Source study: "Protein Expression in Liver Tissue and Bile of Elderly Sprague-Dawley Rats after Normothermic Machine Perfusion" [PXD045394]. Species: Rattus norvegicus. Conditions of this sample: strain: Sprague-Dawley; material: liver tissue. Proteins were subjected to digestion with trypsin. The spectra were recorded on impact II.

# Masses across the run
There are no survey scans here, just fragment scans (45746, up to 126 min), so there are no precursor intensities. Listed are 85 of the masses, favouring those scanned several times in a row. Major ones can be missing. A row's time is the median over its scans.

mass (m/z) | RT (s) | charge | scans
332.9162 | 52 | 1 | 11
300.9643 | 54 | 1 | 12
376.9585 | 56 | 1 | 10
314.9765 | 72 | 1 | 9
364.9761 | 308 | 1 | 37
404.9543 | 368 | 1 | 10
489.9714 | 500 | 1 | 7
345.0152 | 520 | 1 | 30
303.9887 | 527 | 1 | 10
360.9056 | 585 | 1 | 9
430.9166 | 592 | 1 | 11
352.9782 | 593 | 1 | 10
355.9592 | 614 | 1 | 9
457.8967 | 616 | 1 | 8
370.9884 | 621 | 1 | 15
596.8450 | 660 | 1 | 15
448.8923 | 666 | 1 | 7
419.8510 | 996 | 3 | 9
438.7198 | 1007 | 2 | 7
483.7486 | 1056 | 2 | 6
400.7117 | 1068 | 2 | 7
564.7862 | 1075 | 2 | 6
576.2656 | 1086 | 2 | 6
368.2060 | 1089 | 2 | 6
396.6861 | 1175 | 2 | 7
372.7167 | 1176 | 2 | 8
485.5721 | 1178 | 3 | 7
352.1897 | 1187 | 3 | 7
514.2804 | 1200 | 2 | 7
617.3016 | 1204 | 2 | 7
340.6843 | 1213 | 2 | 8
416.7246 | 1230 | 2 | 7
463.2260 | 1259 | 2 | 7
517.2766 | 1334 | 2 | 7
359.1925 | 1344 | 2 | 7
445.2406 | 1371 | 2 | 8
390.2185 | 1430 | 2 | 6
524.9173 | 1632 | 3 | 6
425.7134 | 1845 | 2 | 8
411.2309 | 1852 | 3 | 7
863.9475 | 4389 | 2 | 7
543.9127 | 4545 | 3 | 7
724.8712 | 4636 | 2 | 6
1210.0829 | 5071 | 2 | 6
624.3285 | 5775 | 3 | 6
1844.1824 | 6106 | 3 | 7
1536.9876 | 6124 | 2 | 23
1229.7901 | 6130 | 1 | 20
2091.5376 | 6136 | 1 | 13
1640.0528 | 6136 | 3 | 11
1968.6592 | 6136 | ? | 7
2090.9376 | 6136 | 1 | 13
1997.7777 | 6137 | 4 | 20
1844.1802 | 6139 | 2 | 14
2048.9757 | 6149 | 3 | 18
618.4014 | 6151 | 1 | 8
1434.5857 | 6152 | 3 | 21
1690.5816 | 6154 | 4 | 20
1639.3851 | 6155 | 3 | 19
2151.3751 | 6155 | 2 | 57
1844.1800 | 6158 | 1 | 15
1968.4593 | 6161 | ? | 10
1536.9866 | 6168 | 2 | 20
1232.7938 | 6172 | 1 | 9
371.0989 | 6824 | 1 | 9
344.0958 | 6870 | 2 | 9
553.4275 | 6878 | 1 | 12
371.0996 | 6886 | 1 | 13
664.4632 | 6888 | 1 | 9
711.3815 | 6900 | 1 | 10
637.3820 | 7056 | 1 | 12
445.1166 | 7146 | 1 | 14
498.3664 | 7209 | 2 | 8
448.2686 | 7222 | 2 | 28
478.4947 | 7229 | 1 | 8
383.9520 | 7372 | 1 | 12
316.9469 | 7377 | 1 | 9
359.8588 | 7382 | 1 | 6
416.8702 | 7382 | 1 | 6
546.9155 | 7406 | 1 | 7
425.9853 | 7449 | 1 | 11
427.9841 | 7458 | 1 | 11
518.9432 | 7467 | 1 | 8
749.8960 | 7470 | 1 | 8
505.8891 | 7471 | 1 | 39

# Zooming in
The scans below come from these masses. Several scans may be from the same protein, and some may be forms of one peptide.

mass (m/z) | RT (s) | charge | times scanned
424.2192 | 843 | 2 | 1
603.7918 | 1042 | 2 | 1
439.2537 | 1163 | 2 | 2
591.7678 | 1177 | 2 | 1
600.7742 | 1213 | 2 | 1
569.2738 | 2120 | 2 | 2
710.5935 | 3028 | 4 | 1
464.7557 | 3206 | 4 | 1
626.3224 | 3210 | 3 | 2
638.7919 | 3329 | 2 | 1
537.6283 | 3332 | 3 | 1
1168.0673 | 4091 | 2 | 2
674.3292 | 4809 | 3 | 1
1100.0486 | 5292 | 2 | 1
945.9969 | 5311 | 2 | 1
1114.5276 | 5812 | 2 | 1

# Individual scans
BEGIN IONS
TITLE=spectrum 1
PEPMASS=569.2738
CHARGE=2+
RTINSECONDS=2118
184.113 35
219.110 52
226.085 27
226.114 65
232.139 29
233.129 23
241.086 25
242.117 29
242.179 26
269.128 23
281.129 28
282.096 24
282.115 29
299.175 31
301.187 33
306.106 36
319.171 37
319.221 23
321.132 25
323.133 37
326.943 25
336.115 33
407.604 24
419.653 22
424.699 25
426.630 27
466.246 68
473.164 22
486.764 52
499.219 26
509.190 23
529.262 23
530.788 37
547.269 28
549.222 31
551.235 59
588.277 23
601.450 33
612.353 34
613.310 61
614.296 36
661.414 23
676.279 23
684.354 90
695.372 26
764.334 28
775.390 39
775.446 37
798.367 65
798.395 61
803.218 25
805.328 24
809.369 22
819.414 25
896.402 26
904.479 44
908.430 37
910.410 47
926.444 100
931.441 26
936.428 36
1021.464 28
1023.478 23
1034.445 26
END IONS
Possible peptides:
#1 NPQNAFFSGR, near certain
Identified fragments: y2 = 232.139, y3 = 319.171, y4 = 466.246, y5 = 613.310, y6 = 684.354, y7 = 798.395, y8 = 926.444, y8-H2O = 908.430, b3-NH3 = 323.133

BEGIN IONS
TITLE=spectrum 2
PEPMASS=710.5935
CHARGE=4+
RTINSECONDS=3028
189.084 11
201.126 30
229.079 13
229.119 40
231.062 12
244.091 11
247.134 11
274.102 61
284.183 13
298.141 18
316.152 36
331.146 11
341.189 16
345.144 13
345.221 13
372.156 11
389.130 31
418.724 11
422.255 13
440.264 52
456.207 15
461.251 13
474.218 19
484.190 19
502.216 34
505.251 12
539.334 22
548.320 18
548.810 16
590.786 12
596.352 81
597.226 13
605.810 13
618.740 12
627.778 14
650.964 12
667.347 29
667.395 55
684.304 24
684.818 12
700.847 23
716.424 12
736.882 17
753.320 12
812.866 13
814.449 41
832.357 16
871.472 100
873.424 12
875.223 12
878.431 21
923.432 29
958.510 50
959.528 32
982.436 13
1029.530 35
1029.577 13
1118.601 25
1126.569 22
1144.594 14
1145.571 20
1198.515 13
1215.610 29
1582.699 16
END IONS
Possible peptides:
#1 IDSEGISQNHTGQVASADASGFAGVVGHK, near certain
Identified fragments: y3 = 341.189, y4 = 440.264, y5 = 539.334, y6 = 596.352, y7 = 667.395, y8 = 814.449, y9 = 871.472, y10 = 958.510, y11 = 1029.530, y12 = 1144.594, y13 = 1215.610, y16^2 = 736.882, b2 = 229.119, b3 = 316.152, b5 = 502.216, b13^2 = 684.304, b16^2 = 812.866, y4-H2O = 422.255, y12-H2O = 1126.569, b3-H2O = 298.141, a2 = 201.126, a5 = 474.218, internal SEG = 274.102, internal ASAD = 345.144, internal DSEG = 389.130

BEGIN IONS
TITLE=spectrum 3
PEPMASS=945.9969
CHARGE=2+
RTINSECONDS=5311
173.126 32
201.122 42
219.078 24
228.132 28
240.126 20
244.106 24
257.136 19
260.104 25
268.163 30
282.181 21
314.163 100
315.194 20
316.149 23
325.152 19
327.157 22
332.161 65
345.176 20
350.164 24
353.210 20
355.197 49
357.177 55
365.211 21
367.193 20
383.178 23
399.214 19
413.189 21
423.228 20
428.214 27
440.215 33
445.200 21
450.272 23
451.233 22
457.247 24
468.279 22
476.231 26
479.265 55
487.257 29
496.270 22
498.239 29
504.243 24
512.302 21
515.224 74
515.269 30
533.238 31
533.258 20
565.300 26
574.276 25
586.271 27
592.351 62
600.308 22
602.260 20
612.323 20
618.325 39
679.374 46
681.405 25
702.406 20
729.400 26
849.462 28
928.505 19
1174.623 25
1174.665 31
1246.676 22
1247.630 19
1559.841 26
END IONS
Possible peptides:
#1 SLMSGGLAEVPGLSINFAK, very likely
Identified fragments: y4 = 479.265, y5 = 592.351, y6 = 679.374, y11 = 1174.665, y16 = 1559.841, b2 = 201.122, b3 = 332.161, b6 = 533.238, b6-H2O = 515.224, a2 = 173.126, internal GGL = 228.132, internal PGL = 268.163, internal PGLS = 355.197, internal PGLSI = 468.279

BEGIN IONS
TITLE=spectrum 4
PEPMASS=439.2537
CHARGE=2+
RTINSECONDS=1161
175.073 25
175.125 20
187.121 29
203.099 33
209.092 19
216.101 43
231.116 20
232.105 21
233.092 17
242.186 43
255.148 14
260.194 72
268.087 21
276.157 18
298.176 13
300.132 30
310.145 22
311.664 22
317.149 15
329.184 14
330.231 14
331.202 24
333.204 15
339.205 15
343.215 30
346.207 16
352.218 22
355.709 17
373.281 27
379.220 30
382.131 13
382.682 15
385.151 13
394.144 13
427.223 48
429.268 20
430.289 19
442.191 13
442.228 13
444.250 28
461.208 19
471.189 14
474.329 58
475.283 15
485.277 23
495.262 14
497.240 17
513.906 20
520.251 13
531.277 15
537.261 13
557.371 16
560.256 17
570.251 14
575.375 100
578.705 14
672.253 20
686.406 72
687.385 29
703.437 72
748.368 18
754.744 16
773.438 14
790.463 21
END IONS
Possible peptides:
#1 SSQTTLLK, near certain
Identified fragments: y2 = 260.194, y3 = 373.281, y4 = 474.329, y5 = 575.375, y6 = 703.437, y6^2 = 352.218, y7 = 790.463, b2 = 175.073, y2-H2O = 242.186, y5-H2O = 557.371, y6-NH3 = 686.406, y6-H2O^2 = 343.215, y7-NH3 = 773.438, internal TTLL = 429.268

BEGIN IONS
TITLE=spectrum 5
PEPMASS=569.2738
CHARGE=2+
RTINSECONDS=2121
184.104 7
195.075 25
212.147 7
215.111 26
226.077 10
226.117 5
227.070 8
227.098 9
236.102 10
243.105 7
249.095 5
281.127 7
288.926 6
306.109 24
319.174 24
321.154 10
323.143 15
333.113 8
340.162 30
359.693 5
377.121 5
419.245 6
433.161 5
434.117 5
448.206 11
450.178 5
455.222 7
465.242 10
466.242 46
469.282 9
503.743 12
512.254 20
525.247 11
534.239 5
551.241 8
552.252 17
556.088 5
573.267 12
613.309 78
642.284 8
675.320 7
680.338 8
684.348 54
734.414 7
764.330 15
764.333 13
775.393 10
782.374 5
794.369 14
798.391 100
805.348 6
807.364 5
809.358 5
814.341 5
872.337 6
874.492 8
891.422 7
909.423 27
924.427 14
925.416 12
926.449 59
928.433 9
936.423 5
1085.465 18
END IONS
The same precursor as scan 1 and at about the same time. Shared peaks include that scan's y3, y4, y5, y6, y7 and y8.
Possible peptides:
#1 NPQNAFFSGR, near certain
Identified fragments: y3 = 319.174, y4 = 466.242, y5 = 613.309, y6 = 684.348, y7 = 798.391, y8 = 926.449, y9^2 = 512.254, b3 = 340.162, b5 = 525.247, y2-NH3 = 215.111, y8-NH3 = 909.423, y9-NH3^2 = 503.743, b2-NH3 = 195.075, internal PQ = 226.117

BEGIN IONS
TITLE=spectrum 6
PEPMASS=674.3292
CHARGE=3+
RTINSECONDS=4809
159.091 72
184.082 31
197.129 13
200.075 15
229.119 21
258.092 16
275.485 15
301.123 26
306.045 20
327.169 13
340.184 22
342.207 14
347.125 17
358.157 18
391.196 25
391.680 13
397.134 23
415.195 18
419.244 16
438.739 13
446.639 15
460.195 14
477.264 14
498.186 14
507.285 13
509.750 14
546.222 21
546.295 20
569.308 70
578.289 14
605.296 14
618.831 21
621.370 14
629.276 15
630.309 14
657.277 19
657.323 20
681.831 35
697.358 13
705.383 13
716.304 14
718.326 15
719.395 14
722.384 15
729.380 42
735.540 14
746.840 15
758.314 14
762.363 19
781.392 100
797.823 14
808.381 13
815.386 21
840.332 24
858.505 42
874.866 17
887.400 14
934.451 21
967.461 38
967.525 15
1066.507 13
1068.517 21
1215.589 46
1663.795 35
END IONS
Possible peptides:
#1 LDESTLFFTWPDGHVTR, near certain
Identified fragments: y5 = 569.308, y7 = 781.392, y7^2 = 391.196, y8 = 967.461, y9 = 1068.517, y10 = 1215.589, y11^2 = 681.831, y14 = 1663.795, b2 = 229.119, b3 = 358.157, y12-H2O^2 = 729.380, Imm-W = 159.091

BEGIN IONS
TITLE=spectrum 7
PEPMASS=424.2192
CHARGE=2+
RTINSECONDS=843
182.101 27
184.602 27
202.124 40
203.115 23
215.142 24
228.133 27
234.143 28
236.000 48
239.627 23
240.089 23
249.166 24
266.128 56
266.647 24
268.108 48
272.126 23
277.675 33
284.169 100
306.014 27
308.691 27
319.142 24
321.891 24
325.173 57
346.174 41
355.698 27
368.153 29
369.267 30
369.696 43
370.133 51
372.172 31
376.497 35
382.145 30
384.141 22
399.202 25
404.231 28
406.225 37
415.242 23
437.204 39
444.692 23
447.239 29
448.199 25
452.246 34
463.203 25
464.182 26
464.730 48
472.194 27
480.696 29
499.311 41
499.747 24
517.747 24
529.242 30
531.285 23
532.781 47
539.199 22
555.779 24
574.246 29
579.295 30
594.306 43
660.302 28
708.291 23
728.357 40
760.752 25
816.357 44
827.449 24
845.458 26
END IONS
Possible peptides: unknown

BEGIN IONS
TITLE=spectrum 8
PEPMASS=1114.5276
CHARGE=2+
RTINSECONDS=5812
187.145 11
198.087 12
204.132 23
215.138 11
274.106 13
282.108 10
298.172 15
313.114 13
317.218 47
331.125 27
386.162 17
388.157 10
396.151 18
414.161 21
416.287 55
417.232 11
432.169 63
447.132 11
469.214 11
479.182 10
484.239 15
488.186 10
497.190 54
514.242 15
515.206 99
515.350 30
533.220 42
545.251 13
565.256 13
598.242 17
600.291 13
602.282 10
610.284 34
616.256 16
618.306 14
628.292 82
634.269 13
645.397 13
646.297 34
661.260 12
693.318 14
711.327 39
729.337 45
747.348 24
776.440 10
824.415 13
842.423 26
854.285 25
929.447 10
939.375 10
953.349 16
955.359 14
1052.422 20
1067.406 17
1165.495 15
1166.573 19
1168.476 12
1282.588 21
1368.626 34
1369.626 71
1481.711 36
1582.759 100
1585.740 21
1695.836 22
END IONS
Possible peptides:
#1 GSADTTITISDEDFMEVVLGK, near certain
Identified fragments: y2 = 204.132, y3 = 317.218, y4 = 416.287, y5 = 515.350, y10 = 1166.573, y12 = 1368.626, y13 = 1481.711, y14 = 1582.759, y15 = 1695.836, b4 = 331.125, b5 = 432.169, b6 = 533.220, b7 = 646.297, b8 = 747.348, b3-H2O = 198.087, b4-H2O = 313.114, b5-H2O = 414.161, b6-H2O = 515.206, b7-H2O = 628.292, b8-H2O = 729.337, b9-H2O = 842.423, b10-H2O = 929.447, a7 = 618.306, internal TI-CO = 187.145, internal TI = 215.138, internal TTIT = 417.232, internal SDED = 447.132

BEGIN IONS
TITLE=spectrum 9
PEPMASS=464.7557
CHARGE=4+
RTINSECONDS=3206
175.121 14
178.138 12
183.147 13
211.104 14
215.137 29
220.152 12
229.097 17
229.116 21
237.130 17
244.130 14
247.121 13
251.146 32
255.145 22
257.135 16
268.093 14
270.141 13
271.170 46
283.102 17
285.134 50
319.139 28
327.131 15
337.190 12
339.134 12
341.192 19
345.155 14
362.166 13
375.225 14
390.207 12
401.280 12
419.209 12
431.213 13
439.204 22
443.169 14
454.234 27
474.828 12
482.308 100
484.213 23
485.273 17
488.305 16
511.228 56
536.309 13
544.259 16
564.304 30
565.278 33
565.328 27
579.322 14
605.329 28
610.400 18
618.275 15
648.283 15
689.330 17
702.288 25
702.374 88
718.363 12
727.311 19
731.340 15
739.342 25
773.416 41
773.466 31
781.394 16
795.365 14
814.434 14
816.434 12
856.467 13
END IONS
Possible peptides:
#1 LHGEQYLELYKPLPR, very likely
Identified fragments: y1 = 175.121, y4 = 482.308, y5 = 610.400, y6 = 773.466, b2 = 251.146, b5 = 565.278, y2-NH3 = 255.145, b4-H2O = 419.209

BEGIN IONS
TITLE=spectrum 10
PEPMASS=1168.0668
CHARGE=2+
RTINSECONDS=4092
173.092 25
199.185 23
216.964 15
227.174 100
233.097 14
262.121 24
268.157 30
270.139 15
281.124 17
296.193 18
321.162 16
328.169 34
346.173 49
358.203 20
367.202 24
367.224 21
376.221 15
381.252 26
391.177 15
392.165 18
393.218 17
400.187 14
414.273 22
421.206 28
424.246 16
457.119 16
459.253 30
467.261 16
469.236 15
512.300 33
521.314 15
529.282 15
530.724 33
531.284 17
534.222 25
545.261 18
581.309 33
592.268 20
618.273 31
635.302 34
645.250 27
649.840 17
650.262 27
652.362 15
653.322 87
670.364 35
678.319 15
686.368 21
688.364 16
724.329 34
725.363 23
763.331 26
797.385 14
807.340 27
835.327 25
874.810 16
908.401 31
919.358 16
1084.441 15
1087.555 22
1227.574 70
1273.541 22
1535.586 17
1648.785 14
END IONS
Possible peptides:
#1 IIMTASASGIYGNFGQANYSAAK, toss-up
Identified fragments: y4 = 376.221, y6 = 653.322, y12 = 1227.574, b2 = 227.174, b4 = 459.253, b7 = 688.364, y4-H2O = 358.203, y6-H2O = 635.302, b7-H2O = 670.364, internal SGIY = 421.206

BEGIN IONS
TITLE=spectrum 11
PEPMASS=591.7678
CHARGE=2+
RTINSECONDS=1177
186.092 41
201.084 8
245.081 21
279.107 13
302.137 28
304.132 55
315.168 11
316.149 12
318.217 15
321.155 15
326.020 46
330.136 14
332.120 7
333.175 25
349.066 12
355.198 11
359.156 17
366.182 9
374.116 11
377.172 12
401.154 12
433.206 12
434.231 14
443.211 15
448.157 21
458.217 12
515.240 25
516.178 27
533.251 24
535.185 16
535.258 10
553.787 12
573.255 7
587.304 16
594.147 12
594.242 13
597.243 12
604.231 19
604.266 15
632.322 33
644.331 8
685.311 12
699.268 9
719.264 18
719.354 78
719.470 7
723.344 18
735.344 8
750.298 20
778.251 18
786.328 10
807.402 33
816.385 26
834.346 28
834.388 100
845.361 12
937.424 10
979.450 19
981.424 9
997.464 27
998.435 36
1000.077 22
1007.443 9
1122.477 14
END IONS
Possible peptides:
#1 ANYDSVEAGEK, near certain
Identified fragments: y3 = 333.175, y5 = 533.251, y6 = 632.322, y7 = 719.354, y8 = 834.388, y3-H2O = 315.168, y3-NH3 = 316.149, y5-H2O = 515.240, y8-H2O = 816.385, y9-H2O = 979.450, b3-NH3 = 332.120, a3 = 321.155

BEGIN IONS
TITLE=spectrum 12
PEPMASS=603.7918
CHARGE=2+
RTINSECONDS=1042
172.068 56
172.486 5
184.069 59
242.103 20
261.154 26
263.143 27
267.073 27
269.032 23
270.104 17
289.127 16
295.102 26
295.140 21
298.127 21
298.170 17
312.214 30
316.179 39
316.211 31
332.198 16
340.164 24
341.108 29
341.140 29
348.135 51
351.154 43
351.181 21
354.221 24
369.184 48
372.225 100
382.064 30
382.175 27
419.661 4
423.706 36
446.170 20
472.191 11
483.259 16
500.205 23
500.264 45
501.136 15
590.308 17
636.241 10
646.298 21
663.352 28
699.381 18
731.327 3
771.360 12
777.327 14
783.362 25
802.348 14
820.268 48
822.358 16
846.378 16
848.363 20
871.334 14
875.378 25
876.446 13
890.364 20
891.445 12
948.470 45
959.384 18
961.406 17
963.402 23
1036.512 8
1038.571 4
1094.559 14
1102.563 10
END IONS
Possible peptides:
#1 NGSGEVYQGPAK, very likely
Identified fragments: y4 = 372.225, y6 = 663.352, y8 = 891.445, y9 = 948.470, b2 = 172.068, y3-NH3 = 298.170, y5-NH3 = 483.259

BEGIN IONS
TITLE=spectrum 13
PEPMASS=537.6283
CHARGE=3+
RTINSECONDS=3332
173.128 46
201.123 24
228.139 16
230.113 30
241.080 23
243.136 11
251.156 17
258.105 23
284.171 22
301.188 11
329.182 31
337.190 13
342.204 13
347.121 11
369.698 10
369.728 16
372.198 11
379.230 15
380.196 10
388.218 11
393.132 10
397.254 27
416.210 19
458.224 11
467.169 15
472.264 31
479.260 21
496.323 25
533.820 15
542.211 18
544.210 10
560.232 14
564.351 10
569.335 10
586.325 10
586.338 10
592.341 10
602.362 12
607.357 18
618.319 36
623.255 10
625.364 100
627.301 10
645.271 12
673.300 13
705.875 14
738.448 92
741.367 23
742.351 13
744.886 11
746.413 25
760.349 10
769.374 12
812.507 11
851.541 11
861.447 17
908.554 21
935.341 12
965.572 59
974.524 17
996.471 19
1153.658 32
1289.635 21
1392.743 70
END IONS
Possible peptides:
#1 SIQESTGGIIEVLHK, near certain
Identified fragments: y2 = 284.171, y3 = 397.254, y4 = 496.323, y5 = 625.364, y6 = 738.448, y6^2 = 369.728, y7 = 851.541, y8 = 908.554, y9 = 965.572, y10^2 = 533.820, y11 = 1153.658, y13^2 = 705.875, b2 = 201.123, b3 = 329.182, b4 = 458.224, b8 = 760.349, y5-H2O = 607.357, y13-H2O = 1392.743, a2 = 173.128, a3 = 301.188, internal IE = 243.136, internal IEV = 342.204, internal EVLH = 479.260

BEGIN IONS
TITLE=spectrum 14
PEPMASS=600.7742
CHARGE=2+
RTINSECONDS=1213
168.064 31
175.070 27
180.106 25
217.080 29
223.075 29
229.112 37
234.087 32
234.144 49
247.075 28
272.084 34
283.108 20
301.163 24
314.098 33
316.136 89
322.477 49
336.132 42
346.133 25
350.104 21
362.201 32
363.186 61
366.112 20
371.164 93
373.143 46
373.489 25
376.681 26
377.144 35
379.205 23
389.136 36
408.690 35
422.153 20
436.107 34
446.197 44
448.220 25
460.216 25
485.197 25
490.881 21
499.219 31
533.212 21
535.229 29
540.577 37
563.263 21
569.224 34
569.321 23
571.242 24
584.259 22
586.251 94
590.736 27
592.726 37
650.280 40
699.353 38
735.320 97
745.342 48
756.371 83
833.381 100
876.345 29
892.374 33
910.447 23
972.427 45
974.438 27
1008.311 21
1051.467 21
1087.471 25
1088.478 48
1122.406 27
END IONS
Possible peptides:
#1 IDSEGISQNHT, near certain
Identified fragments: y3 = 371.164, y4 = 499.219, y5 = 586.251, y6 = 699.353, y7 = 756.371, y9 = 972.427, y10 = 1087.471, b2 = 229.112, y5-NH3 = 569.224, y10-H2O^2 = 535.229

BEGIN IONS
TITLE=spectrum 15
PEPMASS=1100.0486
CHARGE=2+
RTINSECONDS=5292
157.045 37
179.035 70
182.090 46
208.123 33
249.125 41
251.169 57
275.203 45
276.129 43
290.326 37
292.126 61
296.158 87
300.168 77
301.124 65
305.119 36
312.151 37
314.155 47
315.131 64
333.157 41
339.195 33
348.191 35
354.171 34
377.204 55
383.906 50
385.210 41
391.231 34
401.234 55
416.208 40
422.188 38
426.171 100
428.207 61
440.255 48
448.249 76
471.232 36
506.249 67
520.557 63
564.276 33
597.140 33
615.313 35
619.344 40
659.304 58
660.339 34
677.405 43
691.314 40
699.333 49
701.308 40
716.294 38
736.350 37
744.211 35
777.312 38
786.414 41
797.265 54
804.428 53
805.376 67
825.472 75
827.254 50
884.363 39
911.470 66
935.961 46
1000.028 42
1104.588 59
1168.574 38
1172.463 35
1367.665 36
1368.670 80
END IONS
Possible peptides:
#1 LYQDAQLPSVDFQGFLETK, toss-up
Identified fragments: y3 = 377.204, y12 = 1367.665, y5-H2O = 619.344, y7-H2O = 804.428, b8-H2O = 911.470

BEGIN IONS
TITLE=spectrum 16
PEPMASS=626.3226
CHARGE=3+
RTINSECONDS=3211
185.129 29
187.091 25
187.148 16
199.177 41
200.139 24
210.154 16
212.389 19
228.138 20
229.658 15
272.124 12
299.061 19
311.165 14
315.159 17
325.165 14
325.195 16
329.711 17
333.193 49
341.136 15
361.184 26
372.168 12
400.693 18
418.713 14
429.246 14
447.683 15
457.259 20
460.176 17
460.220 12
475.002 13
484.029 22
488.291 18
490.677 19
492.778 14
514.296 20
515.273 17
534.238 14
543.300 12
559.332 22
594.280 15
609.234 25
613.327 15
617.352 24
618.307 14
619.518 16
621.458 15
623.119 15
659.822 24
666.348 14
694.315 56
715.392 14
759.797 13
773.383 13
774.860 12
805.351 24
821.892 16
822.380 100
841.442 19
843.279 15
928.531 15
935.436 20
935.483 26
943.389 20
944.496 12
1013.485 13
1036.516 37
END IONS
Possible peptides:
#1 AKPVYPGQTLQTEMWK, very likely
Identified fragments: y2 = 333.193, y5 = 694.315, y6 = 822.380, y7 = 935.483, y8 = 1036.516, y11^2 = 659.822, b2 = 200.139, b5 = 559.332, b8 = 841.442, y6-NH3 = 805.351

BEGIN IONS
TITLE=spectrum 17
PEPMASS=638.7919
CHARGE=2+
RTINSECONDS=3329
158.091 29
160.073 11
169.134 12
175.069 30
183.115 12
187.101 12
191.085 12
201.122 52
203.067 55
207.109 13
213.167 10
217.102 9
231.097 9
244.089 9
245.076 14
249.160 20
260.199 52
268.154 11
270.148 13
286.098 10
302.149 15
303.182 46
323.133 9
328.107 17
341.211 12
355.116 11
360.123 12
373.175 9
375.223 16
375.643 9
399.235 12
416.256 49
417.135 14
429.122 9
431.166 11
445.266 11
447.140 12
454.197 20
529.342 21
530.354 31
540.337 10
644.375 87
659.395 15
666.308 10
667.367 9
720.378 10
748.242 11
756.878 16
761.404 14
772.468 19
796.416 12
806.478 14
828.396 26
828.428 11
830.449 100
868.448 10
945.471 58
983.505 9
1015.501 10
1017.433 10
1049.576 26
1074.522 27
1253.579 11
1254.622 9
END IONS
Possible peptides:
#1 SDEDWDIIQR, near certain
Identified fragments: y2 = 303.182, y3 = 416.256, y4 = 529.342, y5 = 644.375, y6 = 830.449, y7 = 945.471, y8 = 1074.522, b2 = 203.067, b4 = 447.140, b6 = 748.242, y1-NH3 = 158.091, y3-NH3 = 399.235, b4-H2O = 429.122, a2 = 175.069, internal DE = 245.076

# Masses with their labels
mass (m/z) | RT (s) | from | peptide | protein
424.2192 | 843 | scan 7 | no label | -
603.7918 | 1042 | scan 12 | NGSGEVYQGPAK | Hsd17b4
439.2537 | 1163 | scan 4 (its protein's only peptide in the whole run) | SSQTTLLK | Reep6 (rests on one peptide)
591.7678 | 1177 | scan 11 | ANYDSVEAGEK | Hsd17b4
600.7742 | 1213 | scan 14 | IDSEGISQNHT | Hsd17b4
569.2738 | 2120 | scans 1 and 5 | NPQNAFFSGR | Hsd17b4
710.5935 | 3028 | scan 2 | IDSEGISQNHTGQVASADASGFAGVVGHK | Hsd17b4
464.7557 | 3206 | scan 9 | LHGEQYLELYKPLPR | Hsd17b4
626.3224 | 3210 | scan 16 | AKPVYPGQTLQTEMWK | Hsd17b4
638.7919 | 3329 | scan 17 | SDEDWDIIQR | Hsd17b4
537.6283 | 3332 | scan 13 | SIQESTGGIIEVLHK | Hsd17b4
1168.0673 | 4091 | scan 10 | IIMTASASGIYGNFGQANYSAAK (uncertain) | Hsd17b4, if the peptide is right
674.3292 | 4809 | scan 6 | LDESTLFFTWPDGHVTR | Tmlhe
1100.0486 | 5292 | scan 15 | LYQDAQLPSVDFQGFLETK (uncertain) | Tmlhe, if the peptide is right
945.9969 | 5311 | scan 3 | SLMSGGLAEVPGLSINFAK | Hsd17b4
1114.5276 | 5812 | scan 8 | GSADTTITISDEDFMEVVLGK | Hsd17b4

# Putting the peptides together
- Scans 1, 2, 3, 5, 8, 9, 11, 12, 13, 14, 16 and 17: 11 peptides of Peroxisomal multifunctional enzyme type 2 (Hsd17b4, P97852). These scans cover residues 71-81, 112-121, 287-330, 384-402, 404-418, 563-578, 669-701 and 703-712 of its 735 residues. Scan 10 may belong here too.